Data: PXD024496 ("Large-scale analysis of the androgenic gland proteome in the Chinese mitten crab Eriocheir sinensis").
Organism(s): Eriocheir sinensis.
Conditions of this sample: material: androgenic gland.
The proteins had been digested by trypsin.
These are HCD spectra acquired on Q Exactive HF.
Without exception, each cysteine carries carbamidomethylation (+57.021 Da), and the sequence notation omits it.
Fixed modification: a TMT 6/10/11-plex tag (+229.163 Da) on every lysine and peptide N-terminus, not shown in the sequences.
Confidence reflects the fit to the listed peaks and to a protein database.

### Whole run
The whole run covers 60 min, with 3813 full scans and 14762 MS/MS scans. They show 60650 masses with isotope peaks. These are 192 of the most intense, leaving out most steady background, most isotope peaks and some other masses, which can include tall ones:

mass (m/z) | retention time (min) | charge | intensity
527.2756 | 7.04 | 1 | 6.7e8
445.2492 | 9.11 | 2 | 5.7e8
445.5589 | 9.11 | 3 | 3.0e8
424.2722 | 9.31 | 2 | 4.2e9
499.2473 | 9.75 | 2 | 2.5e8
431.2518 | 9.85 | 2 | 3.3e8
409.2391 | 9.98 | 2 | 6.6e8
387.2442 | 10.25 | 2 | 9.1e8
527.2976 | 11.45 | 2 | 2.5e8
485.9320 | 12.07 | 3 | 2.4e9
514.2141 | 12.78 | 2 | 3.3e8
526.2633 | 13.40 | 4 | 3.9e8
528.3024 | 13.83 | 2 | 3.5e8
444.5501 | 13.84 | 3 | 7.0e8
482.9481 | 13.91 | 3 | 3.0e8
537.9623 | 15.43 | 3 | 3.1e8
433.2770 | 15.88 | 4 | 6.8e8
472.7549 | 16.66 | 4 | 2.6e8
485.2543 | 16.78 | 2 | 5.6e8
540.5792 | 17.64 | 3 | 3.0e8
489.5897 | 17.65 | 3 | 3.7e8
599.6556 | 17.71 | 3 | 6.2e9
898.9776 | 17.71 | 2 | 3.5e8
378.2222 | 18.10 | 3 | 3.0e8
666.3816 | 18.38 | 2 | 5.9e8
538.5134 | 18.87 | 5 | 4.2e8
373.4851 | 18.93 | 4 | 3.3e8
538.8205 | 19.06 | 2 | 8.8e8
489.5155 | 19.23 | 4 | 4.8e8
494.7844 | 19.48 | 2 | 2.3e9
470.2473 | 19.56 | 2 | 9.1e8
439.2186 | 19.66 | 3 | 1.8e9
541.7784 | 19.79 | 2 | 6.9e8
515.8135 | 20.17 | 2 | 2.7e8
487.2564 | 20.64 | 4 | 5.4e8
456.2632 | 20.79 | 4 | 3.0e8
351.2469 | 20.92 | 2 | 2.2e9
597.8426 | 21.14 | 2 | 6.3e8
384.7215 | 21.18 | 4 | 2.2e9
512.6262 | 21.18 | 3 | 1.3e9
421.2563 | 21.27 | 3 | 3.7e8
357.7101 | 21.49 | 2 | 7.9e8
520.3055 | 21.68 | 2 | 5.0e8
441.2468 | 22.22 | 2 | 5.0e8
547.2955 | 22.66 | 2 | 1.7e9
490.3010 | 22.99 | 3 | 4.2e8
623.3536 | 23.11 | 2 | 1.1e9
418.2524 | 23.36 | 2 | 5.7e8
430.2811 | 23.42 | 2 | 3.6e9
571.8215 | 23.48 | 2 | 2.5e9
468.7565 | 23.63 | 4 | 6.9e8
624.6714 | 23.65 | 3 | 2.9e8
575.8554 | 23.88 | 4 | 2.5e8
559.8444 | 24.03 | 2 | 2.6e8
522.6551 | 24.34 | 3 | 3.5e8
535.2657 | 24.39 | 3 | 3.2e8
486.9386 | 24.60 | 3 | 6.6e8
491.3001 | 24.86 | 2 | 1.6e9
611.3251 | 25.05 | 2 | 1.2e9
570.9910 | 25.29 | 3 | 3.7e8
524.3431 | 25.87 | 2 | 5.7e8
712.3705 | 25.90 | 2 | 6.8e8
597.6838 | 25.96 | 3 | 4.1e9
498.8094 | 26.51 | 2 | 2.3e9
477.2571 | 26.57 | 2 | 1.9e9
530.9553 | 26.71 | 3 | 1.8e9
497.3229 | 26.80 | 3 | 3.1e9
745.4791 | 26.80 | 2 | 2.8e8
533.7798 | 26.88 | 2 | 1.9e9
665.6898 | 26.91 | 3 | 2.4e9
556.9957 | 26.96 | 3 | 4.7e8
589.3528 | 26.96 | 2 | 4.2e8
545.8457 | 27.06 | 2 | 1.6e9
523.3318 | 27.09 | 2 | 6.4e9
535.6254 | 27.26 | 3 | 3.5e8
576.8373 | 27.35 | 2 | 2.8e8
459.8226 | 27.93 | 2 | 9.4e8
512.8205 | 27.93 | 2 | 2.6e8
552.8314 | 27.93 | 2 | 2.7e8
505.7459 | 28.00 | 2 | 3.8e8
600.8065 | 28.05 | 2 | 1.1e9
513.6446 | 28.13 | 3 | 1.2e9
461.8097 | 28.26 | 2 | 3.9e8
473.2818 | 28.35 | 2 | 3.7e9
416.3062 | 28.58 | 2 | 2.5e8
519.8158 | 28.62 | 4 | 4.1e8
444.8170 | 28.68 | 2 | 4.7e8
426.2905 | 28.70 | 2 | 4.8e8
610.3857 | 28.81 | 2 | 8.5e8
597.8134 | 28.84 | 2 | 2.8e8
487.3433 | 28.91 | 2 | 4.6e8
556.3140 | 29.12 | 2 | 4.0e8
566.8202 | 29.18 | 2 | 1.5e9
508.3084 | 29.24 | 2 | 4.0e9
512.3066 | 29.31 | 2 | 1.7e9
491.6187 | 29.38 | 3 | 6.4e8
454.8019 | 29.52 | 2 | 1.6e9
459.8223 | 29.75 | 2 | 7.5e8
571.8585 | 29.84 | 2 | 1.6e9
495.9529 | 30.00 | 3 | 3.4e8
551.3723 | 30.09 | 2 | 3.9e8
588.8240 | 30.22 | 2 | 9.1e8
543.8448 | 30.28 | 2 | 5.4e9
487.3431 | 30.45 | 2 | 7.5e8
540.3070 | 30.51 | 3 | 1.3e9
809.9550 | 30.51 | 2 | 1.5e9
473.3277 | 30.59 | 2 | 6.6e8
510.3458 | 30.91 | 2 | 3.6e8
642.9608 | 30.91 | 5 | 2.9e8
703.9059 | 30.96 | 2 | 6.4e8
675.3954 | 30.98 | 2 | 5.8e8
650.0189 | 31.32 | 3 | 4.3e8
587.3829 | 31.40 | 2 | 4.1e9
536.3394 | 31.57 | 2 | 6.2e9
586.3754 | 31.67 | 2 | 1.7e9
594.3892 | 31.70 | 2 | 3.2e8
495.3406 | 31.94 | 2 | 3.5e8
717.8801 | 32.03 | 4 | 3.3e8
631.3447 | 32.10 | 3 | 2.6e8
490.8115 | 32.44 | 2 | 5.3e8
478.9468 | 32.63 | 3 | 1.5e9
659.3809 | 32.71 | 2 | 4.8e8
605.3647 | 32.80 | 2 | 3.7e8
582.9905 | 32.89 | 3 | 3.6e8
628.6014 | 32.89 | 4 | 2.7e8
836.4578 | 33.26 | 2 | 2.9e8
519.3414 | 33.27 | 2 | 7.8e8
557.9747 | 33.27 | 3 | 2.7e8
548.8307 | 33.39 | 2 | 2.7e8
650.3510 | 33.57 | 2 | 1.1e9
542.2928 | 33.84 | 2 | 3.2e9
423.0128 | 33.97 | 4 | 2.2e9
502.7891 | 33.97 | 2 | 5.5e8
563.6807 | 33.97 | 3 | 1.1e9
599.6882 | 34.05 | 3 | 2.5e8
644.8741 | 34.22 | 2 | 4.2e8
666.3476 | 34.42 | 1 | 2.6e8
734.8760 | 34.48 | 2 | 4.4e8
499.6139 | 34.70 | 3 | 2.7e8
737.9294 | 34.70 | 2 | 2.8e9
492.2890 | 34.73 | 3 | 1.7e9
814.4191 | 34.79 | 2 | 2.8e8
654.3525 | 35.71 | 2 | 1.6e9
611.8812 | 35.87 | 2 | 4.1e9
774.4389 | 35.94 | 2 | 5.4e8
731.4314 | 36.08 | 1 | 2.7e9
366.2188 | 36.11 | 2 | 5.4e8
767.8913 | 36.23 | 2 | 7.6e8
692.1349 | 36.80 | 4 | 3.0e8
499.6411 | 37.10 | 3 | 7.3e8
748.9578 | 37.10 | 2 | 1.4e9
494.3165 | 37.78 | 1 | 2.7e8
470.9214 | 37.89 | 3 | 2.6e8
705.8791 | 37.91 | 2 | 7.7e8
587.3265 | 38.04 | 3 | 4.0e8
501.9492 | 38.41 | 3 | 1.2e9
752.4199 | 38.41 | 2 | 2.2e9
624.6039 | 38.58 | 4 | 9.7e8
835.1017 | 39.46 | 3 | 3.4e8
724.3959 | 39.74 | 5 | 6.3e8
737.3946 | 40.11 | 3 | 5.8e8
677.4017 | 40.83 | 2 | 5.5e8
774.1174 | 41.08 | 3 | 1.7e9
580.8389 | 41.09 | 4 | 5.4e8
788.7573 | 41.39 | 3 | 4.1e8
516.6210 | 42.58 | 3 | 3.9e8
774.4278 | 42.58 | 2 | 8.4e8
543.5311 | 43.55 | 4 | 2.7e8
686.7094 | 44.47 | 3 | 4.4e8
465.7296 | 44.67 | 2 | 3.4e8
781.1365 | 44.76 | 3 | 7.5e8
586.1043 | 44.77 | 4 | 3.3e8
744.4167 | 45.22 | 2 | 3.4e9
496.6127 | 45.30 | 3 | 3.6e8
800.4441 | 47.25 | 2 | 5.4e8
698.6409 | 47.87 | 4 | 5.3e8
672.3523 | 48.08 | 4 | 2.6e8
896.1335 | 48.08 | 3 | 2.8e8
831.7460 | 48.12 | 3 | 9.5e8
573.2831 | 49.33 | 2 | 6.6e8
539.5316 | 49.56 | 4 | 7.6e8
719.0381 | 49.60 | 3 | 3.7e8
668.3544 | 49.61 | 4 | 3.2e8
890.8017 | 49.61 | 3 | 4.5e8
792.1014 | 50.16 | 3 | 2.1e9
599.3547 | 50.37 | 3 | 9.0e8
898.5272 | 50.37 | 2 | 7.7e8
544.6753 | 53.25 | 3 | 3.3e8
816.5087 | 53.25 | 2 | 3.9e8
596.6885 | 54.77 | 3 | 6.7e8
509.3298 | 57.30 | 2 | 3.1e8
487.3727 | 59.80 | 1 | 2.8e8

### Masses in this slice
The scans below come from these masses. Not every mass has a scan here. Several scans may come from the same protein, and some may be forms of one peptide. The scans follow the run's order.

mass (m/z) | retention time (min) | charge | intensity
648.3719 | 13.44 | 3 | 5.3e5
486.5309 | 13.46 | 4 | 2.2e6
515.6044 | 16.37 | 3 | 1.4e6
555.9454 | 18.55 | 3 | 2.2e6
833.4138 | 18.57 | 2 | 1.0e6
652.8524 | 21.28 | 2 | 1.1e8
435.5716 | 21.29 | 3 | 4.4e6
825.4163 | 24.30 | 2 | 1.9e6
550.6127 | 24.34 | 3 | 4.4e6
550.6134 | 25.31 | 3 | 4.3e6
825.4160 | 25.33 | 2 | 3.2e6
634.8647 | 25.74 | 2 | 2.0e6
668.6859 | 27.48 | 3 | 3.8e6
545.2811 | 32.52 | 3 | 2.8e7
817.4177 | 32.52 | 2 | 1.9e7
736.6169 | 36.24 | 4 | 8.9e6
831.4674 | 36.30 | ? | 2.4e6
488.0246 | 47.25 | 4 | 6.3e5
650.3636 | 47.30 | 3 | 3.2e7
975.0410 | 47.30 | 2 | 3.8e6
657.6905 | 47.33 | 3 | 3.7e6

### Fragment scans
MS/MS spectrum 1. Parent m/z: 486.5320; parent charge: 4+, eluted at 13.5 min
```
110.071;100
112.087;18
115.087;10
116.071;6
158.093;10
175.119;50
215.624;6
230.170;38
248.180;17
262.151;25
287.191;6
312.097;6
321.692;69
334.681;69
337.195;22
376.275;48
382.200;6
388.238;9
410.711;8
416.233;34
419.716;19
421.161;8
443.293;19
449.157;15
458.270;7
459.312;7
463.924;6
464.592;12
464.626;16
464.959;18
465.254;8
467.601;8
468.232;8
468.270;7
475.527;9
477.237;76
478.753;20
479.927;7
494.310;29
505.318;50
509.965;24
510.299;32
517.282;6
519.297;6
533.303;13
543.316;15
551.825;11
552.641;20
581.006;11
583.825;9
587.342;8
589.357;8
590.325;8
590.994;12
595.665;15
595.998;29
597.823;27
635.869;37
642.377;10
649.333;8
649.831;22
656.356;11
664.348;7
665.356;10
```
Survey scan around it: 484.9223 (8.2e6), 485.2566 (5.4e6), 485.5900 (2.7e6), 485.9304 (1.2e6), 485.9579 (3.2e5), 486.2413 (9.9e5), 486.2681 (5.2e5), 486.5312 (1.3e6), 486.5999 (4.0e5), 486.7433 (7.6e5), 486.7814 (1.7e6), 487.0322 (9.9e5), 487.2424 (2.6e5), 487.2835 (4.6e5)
Interpretation: GETRPADSKPGTIR - 99%
Ions assigned: y1 +R at 175.119, y7^2 at 494.310, y8^2 +D at 551.825, y9^2 +A at 587.342, y10^2 +P at 635.869, y12^3 +TR at 509.965, b1 +G at 287.191, b2 +E at 416.233, b3 +T at 517.282, b4^2 +R at 337.195, b7^2 +PAD at 478.753, b9^3 +SK at 467.601, b12^3 +PGT at 552.641, y1-NH3 at 158.093, b4-NH3 at 656.356, a2 at 388.238, imm(R-NH3) at 112.087, whole tag at 230.170, y12^3 M+1 at 510.299

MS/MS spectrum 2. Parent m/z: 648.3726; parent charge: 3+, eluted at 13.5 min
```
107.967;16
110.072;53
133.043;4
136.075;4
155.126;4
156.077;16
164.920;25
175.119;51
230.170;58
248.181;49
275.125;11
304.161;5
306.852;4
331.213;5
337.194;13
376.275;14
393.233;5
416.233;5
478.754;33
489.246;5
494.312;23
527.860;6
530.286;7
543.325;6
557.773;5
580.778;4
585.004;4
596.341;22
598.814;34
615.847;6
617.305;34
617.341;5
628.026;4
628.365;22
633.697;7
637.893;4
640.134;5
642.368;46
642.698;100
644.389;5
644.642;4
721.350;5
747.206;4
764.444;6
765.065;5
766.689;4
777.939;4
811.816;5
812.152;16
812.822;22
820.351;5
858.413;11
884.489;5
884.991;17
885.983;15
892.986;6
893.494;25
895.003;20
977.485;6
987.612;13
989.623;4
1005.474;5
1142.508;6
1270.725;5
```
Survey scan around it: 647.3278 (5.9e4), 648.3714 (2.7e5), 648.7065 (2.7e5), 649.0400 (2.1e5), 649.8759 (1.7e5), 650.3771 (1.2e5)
Same neutral mass as scan 1, in a different charge state and at about the same time. Recurring here: that scan's b2, b4^2, b7^2, y1 and y7^2.
Interpretation: GETRPADSKPGTIR - 60%
Ions assigned: y1 +R at 175.119, y5 at 543.325, y7 +SK at 987.612, y7^2 at 494.312, y10 +PAD at 1270.725, y12^2 +TR at 764.444, b2 +GE at 416.233, b4^2 +TR at 337.194, b7^2 +PAD at 478.754, b11^2 at 777.939, b13^2 +TI at 884.991, prec-H2O^3 at 642.368, prec-NH3^3 at 642.698, whole tag at 230.170

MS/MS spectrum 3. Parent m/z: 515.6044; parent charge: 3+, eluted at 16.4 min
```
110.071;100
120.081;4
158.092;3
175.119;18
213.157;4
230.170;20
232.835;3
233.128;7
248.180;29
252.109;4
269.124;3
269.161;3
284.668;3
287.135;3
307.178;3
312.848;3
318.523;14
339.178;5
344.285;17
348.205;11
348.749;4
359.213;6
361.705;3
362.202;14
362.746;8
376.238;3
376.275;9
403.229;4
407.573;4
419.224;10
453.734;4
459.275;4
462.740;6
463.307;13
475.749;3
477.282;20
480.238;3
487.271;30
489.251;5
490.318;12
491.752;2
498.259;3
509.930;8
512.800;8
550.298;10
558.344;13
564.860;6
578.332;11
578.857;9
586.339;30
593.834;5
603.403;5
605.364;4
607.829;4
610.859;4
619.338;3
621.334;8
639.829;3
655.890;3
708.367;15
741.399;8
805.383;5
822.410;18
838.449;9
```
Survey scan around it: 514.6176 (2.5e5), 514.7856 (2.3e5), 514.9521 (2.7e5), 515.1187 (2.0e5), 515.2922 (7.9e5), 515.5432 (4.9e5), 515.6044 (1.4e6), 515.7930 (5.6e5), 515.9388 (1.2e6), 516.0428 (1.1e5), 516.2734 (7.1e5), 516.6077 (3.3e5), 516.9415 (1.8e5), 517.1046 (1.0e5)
Interpretation: EQVHNSAFVER - 99%
Ions assigned: y1 +R at 175.119, y3 +VE at 403.229, y4 +F at 550.298, y5 +A at 621.334, y6 +S at 708.367, y7 +N at 822.410, y8^2 +H at 480.238, b1 +E at 359.213, b2 +Q at 487.271, b3 +V at 586.339, b4^2 +H at 362.202, b5^2 +N at 419.224, b6^2 +S at 462.740, b7^2 +A at 498.259, y1-NH3 at 158.092, y2-NH3 at 287.135, y7-NH3 at 805.383, b6-H2O^2 at 453.734, b7-H2O^2 at 489.251, a2 at 459.275, a3 at 558.344, prec-NH3^3 at 509.930, int(HN) at 252.109, imm(H) at 110.071, imm(F) at 120.081, whole tag at 230.170

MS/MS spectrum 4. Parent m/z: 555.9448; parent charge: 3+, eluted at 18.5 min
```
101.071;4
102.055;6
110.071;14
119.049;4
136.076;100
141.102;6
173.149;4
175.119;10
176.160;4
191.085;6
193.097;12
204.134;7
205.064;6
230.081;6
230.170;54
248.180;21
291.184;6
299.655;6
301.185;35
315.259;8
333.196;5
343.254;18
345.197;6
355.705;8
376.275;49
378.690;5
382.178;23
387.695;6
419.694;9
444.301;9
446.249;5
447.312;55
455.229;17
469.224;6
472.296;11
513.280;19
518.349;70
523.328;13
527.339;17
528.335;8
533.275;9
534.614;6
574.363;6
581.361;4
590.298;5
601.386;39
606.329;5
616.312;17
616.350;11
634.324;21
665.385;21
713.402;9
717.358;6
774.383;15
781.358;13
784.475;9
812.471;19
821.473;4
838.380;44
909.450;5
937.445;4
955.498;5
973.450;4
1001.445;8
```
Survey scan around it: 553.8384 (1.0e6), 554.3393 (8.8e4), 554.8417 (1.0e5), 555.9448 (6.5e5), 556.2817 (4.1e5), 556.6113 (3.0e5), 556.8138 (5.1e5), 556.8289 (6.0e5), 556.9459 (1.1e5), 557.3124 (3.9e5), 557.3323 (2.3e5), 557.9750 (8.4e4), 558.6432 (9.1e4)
Interpretation: DTSTM[Oxidation]GYM[Oxidation]AAK - 99%
Ions assigned: y1 +K at 376.275, y2 +A at 447.312, y3 +A at 518.349, y4 +M[Oxidation] at 665.385, y4^2 at 333.196, b1 +D at 345.197, b2 +T at 446.249, b3 +S at 533.275, b4 +T at 634.324, b5 +M[Oxidation] at 781.358, b6 +G at 838.380, b7 +Y at 1001.445, y4-CH4SO at 601.386, y6-CH4SO at 821.473, b4-H2O at 616.312, b5-CH4SO at 717.358, b6-CH4SO at 774.383, b7-CH4SO at 937.445, a4 at 606.329, a7 at 973.450, prec-CH4SO^3 at 534.614, int(M[Oxidation]G) at 205.064, imm(Y) at 136.076, whole tag at 230.170

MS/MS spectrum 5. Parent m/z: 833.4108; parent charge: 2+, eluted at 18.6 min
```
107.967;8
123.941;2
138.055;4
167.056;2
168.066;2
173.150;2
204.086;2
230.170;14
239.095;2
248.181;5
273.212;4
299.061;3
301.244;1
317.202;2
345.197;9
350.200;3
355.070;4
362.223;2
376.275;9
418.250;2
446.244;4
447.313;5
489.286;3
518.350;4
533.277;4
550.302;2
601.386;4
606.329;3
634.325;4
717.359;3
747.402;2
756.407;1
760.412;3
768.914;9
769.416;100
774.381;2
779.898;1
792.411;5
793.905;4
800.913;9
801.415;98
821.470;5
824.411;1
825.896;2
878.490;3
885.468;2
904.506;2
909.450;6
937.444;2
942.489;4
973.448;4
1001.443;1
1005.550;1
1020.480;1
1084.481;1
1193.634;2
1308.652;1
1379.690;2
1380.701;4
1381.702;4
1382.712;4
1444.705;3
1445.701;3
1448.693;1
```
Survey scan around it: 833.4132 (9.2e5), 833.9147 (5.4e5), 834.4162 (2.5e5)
Same neutral mass as scan 4, at another charge and at about the same time. Recurring here: scan 4's b1, b2, b3, b4, b7, y1, y2 and y3.
Interpretation: DTSTM[Oxidation]GYM[Oxidation]AAK - 90%
Ions assigned: y1 +K at 376.275, y2 +A at 447.313, y3 +A at 518.350, y6 +GYM[Oxidation] at 885.468, b1 +D at 345.197, b2 +T at 446.244, b3 +S at 533.277, b4 +T at 634.325, b7 +M[Oxidation]GY at 1001.443, y4-CH4SO at 601.386, y6-CH4SO at 821.470, b5-CH4SO at 717.359, b6-CH4SO at 774.381, b7-CH4SO at 937.444, b8-CH4SO at 1084.481, a1 at 317.202, a2 at 418.250, a4 at 606.329, a7 at 973.448, prec-CH4SO^2 at 801.415, prec-H2O^2 at 824.411, whole tag at 230.170

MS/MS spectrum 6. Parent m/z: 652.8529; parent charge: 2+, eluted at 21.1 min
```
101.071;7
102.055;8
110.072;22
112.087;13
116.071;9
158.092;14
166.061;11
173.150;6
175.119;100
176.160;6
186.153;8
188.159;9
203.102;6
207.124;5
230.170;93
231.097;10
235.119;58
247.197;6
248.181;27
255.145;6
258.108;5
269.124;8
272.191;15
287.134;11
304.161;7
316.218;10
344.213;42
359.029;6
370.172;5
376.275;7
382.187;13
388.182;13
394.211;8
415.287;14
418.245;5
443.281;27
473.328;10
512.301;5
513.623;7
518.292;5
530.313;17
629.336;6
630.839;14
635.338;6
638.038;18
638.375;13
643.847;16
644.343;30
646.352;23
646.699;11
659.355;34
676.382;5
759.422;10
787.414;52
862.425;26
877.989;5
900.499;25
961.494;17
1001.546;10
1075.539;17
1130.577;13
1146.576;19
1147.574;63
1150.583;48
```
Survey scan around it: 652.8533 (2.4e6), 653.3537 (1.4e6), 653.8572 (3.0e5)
Interpretation: NVSEQLTER - 99%
Ions assigned: y1 +R at 175.119, y2 +E at 304.161, y4 +LT at 518.292, y5 +Q at 646.352, y7 +SE at 862.425, y8 +V at 961.494, b1 +N at 344.213, b2 +V at 443.281, b3 +S at 530.313, b4 +E at 659.355, b5 +Q at 787.414, b6 +L at 900.499, b7 +T at 1001.546, y1-NH3 at 158.092, y2-NH3 at 287.134, y3-NH3 at 388.182, b3-H2O at 512.301, a1 at 316.218, a2 at 415.287, a5 at 759.422, prec-H2O^2 at 643.847, prec-NH3^2 at 644.343, int(TE-CO) at 203.102, int(TE) at 231.097, int(EQ) at 258.108, imm(Q) at 101.071, imm(E) at 102.055, imm(R-NH3) at 112.087, whole tag at 230.170

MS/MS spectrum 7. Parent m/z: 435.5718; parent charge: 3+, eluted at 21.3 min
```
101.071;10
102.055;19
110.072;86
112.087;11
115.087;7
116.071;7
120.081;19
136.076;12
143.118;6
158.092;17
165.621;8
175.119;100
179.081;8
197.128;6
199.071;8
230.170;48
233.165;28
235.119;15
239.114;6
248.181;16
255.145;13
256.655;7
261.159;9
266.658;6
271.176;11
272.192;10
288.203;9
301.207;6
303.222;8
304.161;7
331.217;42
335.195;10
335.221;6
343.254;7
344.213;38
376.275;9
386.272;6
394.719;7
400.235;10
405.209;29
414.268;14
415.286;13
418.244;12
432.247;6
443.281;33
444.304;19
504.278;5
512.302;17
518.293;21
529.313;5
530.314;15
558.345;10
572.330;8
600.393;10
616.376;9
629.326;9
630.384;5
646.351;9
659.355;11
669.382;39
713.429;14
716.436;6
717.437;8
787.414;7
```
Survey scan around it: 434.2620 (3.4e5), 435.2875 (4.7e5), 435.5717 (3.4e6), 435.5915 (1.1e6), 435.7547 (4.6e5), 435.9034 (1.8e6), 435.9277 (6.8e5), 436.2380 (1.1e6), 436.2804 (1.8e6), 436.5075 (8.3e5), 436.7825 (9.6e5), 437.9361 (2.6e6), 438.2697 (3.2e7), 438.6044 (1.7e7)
Same neutral mass as scan 6, in a different charge state and at about the same time. Shared peaks include that scan's b2, b3, b4, b5, y1, y2, y4 and y5.
Interpretation: NVSEQLTER - 99%
Ions assigned: y1 +R at 175.119, y2 +E at 304.161, y3 +T at 405.209, y4 +L at 518.293, y5 +Q at 646.351, b1 +N at 344.213, b2 +V at 443.281, b3 +S at 530.314, b4 +E at 659.355, b5 +Q at 787.414, y1-NH3 at 158.092, y5-NH3 at 629.326, b3-H2O at 512.302, a2 at 415.286, imm(Q) at 101.071, imm(E) at 102.055, imm(R-NH3) at 112.087, whole tag at 230.170

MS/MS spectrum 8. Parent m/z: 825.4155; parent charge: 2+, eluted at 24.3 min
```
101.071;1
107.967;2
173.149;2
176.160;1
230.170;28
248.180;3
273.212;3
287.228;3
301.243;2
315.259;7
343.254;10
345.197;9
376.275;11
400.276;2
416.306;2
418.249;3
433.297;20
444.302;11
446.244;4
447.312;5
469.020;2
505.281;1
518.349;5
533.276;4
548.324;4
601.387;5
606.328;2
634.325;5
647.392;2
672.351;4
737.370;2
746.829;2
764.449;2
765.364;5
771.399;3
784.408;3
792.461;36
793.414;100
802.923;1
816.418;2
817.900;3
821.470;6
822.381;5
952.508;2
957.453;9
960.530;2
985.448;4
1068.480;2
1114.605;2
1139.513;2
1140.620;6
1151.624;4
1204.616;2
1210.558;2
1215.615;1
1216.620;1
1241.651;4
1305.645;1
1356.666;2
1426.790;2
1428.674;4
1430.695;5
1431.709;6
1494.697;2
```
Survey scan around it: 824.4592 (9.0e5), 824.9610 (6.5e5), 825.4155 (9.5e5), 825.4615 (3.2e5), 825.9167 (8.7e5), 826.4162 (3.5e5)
Against scan 5, this peptide measures about 15.99 Da lighter. Recurring here: scan 5's b1, b2, b3, b4, y1, y2 and y3. Shifted by that mass: that scan's b7 to 985.448.
Interpretation: DTSTMGYM[Oxidation]AAK - 99%
Ions assigned: y1 +K at 376.275, y2 +A at 447.312, y3 +A at 518.349, y10 at 1305.645, b1 +D at 345.197, b2 +T at 446.244, b3 +S at 533.276, b4 +T at 634.325, b5 +M at 765.364, b6 +G at 822.381, b7 +Y at 985.448, y4-CH4SO at 601.387, y5-CH4SO at 764.449, y6-CH4SO at 821.470, y7-CH4SO at 952.508, b8-CH4SO at 1068.480, b10-CH4SO at 1210.558, a2 at 418.249, a3 at 505.281, a4 at 606.328, a5 at 737.370, a7 at 957.453, prec-CH4SO^2 at 793.414, prec-H2O^2 at 816.418, whole tag at 230.170

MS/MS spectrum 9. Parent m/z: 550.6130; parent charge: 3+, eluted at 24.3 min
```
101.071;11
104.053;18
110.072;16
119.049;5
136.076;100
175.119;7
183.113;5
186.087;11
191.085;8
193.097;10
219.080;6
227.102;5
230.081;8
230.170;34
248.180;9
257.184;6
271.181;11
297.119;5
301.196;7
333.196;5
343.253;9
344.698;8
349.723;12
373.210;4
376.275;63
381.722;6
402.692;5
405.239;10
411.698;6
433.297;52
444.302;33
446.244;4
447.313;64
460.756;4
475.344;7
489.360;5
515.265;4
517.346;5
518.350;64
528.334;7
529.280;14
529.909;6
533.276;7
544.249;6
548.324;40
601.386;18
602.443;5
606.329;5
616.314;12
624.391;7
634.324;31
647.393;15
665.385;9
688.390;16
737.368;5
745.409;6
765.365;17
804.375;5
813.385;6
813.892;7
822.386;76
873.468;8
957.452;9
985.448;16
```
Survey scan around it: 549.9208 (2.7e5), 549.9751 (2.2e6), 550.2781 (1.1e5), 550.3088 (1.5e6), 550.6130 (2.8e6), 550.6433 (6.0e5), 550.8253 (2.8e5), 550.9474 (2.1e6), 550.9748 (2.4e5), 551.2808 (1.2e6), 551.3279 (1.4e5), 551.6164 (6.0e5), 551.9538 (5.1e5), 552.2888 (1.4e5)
Same neutral mass as scan 8, in a different charge state and at about the same time. Shared peaks include scan 8's b3, b4, b5, b6, b7, y1, y2 and y3.
Interpretation: DTSTMGYM[Oxidation]AAK - 99%
Ions assigned: y1 +K at 376.275, y2 +A at 447.313, y3 +A at 518.350, y4 +M[Oxidation] at 665.385, y4^2 at 333.196, b2 +DT at 446.244, b3 +S at 533.276, b4 +T at 634.324, b5 +M at 765.365, b6 +G at 822.386, b7 +Y at 985.448, y4-CH4SO at 601.386, y4-CH4SO^2 at 301.196, b3-H2O at 515.265, b4-H2O at 616.314, b6-H2O at 804.375, a4 at 606.329, a5 at 737.368, a7 at 957.452, prec-CH4SO^3 at 529.280, int(M[Oxidation]A-CO) at 191.085, int(M[Oxidation]A) at 219.080, imm(M) at 104.053, imm(Y) at 136.076, whole tag at 230.170

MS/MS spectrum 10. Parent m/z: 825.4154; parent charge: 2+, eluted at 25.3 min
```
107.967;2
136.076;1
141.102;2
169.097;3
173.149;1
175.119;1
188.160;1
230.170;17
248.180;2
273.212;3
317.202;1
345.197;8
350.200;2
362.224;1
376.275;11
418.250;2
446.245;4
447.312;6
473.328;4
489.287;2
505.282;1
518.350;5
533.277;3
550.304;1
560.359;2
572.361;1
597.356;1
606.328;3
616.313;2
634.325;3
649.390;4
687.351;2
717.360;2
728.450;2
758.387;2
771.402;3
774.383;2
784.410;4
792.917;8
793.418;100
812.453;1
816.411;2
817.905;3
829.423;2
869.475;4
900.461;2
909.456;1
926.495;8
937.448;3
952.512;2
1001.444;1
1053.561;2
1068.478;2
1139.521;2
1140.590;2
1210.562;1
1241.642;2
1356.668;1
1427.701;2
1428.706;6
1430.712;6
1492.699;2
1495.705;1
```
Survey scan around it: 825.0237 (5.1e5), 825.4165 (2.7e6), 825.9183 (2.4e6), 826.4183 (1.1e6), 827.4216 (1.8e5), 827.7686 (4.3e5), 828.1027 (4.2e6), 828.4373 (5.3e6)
Same precursor as scan 8. A modification may sit on another residue here, which would move the fragments between the two sites. Shared peaks include scan 8's b1, b2, b3, b4, y1, y2 and y3.
Interpretation: DTSTM[Oxidation]GYMAAK - 99%
Ions assigned: y1 +K at 376.275, y2 +A at 447.312, y3 +A at 518.350, y4 +M at 649.390, y5 +Y at 812.453, y6 +G at 869.475, b1 +D at 345.197, b2 +T at 446.245, b3 +S at 533.277, b4 +T at 634.325, b7 +M[Oxidation]GY at 1001.444, y7-CH4SO at 952.512, y8-CH4SO at 1053.561, y9-CH4SO at 1140.590, y10-CH4SO at 1241.642, b4-H2O at 616.313, b5-CH4SO at 717.360, b6-CH4SO at 774.383, b7-CH4SO at 937.448, b9-CH4SO at 1139.521, b10-CH4SO at 1210.562, a1 at 317.202, a2 at 418.250, a3 at 505.282, a4 at 606.328, prec-CH4SO^2 at 793.418, prec-H2O^2 at 816.411, imm(Y) at 136.076, whole tag at 230.170

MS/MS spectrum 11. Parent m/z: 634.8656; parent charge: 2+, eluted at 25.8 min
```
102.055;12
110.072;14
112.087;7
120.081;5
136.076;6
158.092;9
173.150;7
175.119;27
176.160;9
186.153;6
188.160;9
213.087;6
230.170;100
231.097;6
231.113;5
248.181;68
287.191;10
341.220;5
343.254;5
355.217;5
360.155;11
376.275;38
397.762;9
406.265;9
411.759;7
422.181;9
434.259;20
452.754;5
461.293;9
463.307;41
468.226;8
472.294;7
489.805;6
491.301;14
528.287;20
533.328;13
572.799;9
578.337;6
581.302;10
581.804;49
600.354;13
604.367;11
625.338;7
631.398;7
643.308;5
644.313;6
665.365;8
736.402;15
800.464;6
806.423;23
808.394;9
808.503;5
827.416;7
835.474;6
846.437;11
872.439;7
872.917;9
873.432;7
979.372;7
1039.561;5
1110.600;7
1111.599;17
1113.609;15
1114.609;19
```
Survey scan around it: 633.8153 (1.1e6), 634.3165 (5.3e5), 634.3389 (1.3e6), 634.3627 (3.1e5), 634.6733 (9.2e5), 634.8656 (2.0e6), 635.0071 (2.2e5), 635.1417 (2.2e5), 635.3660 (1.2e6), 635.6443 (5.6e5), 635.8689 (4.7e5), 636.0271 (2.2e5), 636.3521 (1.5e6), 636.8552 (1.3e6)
Interpretation: GFVASDSK - 99%
Ions assigned: y1 +K at 376.275, y2 +S at 463.307, y3 +D at 578.337, y4 +S at 665.365, y5 +A at 736.402, y6 +V at 835.474, b1 +G at 287.191, b2 +F at 434.259, b3 +V at 533.328, b4 +A at 604.367, b6 +SD at 806.423, a2 at 406.265, imm(F) at 120.081, whole tag at 230.170

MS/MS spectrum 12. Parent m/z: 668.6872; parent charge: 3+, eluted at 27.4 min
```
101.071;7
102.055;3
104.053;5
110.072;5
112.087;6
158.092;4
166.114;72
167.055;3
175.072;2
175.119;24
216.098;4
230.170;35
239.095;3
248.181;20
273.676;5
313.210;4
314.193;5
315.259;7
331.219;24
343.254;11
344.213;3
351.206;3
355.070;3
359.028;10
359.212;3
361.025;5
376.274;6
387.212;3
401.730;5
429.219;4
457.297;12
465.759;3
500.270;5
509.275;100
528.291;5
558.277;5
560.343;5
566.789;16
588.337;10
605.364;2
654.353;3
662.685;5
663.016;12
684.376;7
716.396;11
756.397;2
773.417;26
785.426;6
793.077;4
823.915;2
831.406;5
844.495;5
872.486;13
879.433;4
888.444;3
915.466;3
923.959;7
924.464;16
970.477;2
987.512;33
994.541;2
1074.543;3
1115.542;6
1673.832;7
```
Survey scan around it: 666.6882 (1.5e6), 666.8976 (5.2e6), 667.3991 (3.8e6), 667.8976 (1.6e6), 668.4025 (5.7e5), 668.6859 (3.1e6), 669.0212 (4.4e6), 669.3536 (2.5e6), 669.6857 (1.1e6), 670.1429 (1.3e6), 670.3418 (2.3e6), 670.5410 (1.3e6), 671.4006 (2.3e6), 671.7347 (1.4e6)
Interpretation: unidentified

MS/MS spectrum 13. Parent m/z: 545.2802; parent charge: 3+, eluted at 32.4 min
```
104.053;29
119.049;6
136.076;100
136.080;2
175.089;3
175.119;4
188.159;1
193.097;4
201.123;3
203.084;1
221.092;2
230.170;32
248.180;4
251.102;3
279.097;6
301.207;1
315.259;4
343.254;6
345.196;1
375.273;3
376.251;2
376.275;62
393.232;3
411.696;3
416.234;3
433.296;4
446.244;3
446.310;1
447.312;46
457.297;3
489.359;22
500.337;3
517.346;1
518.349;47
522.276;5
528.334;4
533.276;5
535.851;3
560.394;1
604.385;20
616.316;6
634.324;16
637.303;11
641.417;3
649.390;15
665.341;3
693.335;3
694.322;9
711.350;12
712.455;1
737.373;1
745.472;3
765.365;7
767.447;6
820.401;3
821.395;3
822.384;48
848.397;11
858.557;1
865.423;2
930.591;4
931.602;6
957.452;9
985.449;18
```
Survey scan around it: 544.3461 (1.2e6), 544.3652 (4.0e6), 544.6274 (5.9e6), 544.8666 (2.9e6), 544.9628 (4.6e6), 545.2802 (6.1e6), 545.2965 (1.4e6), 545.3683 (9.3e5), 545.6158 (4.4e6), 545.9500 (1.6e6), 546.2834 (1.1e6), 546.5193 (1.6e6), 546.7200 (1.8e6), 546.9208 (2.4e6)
Against scan 10, the neutral mass is about 16.00 Da lighter. Recurring here: scan 10's b1, b2, b3, b4, y1, y2, y3 and y4. Moved by the same mass: that scan's b7 to 985.449.
Interpretation: DTSTMGYMAAK - 99%
Ions assigned: y1 +K at 376.275, y2 +A at 447.312, y3 +A at 518.349, y4 +M at 649.390, b1 +D at 345.196, b2 +T at 446.244, b3 +S at 533.276, b4 +T at 634.324, b5 +M at 765.365, b6 +G at 822.384, b7 +Y at 985.449, y3-H2O at 500.337, b4-H2O at 616.316, a5 at 737.373, a7 at 957.452, int(MA-CO) at 175.089, int(GY-CO) at 193.097, int(MA) at 203.084, int(GY) at 221.092, imm(M) at 104.053, imm(Y) at 136.076, whole tag at 230.170

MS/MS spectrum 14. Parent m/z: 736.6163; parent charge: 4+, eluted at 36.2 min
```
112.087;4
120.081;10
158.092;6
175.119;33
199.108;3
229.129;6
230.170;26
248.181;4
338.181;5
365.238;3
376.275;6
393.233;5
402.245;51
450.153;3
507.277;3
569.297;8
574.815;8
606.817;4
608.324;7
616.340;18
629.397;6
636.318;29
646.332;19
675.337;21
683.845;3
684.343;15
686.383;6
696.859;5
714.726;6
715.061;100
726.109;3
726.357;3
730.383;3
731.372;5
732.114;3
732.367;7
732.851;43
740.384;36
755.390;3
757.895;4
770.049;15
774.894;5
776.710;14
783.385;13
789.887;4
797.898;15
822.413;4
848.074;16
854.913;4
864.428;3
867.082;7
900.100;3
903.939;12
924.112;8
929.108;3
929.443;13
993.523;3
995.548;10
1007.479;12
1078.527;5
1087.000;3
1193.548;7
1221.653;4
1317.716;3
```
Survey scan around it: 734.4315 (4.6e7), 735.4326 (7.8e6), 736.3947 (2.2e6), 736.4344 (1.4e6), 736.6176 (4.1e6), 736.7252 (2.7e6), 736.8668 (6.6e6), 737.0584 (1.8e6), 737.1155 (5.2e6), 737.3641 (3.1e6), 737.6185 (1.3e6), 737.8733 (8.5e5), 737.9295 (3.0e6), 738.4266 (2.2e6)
Interpretation: YGGEFPTRPDN[Deamidated]KDFEDVDGVAR - 99%
Ions assigned: y1 +R at 175.119, y4 +GVA at 402.245, y6 +VD at 616.340, y7 +D at 731.372, y9 +FE at 1007.479, y11^2 +KD at 740.384, y12^2 +N[Deamidated] at 797.898, y14^2 +PD at 903.939, y18^3 at 770.049, b1 +Y at 393.233, b3 +GG at 507.277, b4 +E at 636.318, b5 +F at 783.385, b8^2 +PTR at 569.297, b10^2 +PD at 675.337, b11^2 +N[Deamidated] at 732.851, b13^3 +KD at 646.332, b16^3 +FED at 776.710, b18^3 +VD at 848.074, b19^3 +G at 867.082, b20^3 +V at 900.100, y1-NH3 at 158.092, y2-NH3 at 229.129, a1 at 365.238, a4 at 608.324, a5 at 755.390, prec-H2O^4 at 732.114, prec-NH3^4 at 732.367, int(PT) at 199.108, imm(R-NH3) at 112.087, imm(F) at 120.081, whole tag at 230.170

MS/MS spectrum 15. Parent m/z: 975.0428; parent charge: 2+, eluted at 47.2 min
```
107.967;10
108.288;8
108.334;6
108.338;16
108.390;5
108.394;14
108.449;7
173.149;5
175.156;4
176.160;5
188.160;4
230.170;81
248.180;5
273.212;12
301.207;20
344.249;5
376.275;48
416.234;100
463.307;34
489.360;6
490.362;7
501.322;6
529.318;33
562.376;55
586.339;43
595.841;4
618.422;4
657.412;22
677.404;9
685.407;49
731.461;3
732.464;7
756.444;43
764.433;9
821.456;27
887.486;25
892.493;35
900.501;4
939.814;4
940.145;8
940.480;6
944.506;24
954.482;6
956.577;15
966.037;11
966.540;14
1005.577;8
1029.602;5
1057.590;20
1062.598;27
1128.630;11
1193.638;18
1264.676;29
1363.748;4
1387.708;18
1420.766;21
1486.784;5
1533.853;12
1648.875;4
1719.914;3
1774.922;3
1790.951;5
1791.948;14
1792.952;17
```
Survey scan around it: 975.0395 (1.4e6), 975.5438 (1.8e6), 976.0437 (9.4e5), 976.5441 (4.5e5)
Interpretation: ADIGVAMGIAGSDVSK - 99%
Ions assigned: y1 +K at 376.275, y2 +S at 463.307, y3 +V at 562.376, y4 +D at 677.404, y5 +S at 764.433, y6 +G at 821.456, y7 +A at 892.493, y8 +I at 1005.577, y9 +G at 1062.598, y10 +M at 1193.638, y11 +A at 1264.676, y12 +V at 1363.748, y13 +G at 1420.766, y14 +I at 1533.853, y15 +D at 1648.875, b1 +A at 301.207, b2 +D at 416.234, b3 +I at 529.318, b4 +G at 586.339, b5 +V at 685.407, b6 +A at 756.444, b7 +M at 887.486, b8 +G at 944.506, b9 +I at 1057.590, b10 +A at 1128.630, b13 +GSD at 1387.708, b14 +V at 1486.784, a1 at 273.212, a3 at 501.322, a5 at 657.412, a9 at 1029.602, prec-H2O^2 at 966.037, whole tag at 230.170, prec-H2O^2 M+1 at 966.540

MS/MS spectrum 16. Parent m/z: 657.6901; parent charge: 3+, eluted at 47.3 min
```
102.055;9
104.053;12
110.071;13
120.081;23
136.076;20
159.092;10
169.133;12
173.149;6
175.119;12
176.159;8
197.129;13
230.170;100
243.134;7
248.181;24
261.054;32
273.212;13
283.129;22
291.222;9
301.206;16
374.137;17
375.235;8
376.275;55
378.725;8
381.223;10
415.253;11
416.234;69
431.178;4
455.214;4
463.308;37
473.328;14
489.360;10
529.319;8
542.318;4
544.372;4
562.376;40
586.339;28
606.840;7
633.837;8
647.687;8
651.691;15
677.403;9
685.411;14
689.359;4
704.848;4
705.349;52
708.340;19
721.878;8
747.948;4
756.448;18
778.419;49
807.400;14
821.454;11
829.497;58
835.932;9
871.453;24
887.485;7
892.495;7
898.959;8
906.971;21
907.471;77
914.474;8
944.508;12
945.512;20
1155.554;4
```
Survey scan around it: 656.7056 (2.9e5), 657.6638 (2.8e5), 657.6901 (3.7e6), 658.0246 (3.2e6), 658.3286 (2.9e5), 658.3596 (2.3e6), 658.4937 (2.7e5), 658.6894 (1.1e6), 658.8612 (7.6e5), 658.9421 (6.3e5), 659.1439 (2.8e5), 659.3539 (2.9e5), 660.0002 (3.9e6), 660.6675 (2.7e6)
Interpretation: unknown

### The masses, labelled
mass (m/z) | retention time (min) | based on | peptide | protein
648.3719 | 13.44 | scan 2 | GETRPADSKPGTIR (uncertain) | Nucleoside diphosphate kinase (E7CHR6), if the peptide is right
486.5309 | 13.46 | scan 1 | GETRPADSKPGTIR | Nucleoside diphosphate kinase (E7CHR6)
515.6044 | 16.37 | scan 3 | EQVHNSAFVER | Heat shock protein 83 (I6LKT2)
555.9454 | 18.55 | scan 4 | DTSTM[Oxidation]GYM[Oxidation]AAK | Heat shock protein 83 (I6LKT2)
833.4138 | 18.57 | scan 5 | DTSTM[Oxidation]GYM[Oxidation]AAK | Heat shock protein 83 (I6LKT2)
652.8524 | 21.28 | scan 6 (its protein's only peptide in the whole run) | NVSEQLTER | Prohibitin (I1E3K0) (rests on one peptide)
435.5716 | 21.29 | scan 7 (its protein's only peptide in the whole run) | NVSEQLTER | Prohibitin (I1E3K0) (rests on one peptide)
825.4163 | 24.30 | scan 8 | DTSTMGYM[Oxidation]AAK | Heat shock protein 83 (I6LKT2)
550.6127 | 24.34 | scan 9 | DTSTMGYM[Oxidation]AAK | Heat shock protein 83 (I6LKT2)
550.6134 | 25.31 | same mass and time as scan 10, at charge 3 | DTSTM[Oxidation]GYMAAK | Heat shock protein 83 (I6LKT2)
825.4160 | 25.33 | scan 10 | DTSTM[Oxidation]GYMAAK | Heat shock protein 83 (I6LKT2)
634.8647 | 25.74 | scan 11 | GFVASDSK | Elongation factor 1-alpha (A0A2D1N515)
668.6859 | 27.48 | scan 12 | unknown | -
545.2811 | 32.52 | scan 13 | DTSTMGYMAAK | Heat shock protein 83 (I6LKT2)
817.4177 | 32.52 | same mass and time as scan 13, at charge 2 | DTSTMGYMAAK | Heat shock protein 83 (I6LKT2)
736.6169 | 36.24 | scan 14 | YGGEFPTRPDN[Deamidated]KDFEDVDGVAR | Hemocyanin subunit 1 (A0A8K1X2Y2)
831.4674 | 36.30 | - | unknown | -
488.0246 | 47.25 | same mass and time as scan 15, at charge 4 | ADIGVAMGIAGSDVSK | Sodium/potassium-transporting ATPase subunit alpha (R4VGQ9)
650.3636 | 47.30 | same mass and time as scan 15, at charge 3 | ADIGVAMGIAGSDVSK | Sodium/potassium-transporting ATPase subunit alpha (R4VGQ9)
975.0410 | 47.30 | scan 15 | ADIGVAMGIAGSDVSK | Sodium/potassium-transporting ATPase subunit alpha (R4VGQ9)
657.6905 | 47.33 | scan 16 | unknown | -

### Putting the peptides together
- Scans 3, 4, 5, 8, 9, 10 and 13: 2 peptides of Heat shock protein 83 (I6LKT2, Eriocheir sinensis). These scans cover residues 487-497 and 608-618 of its 718 residues.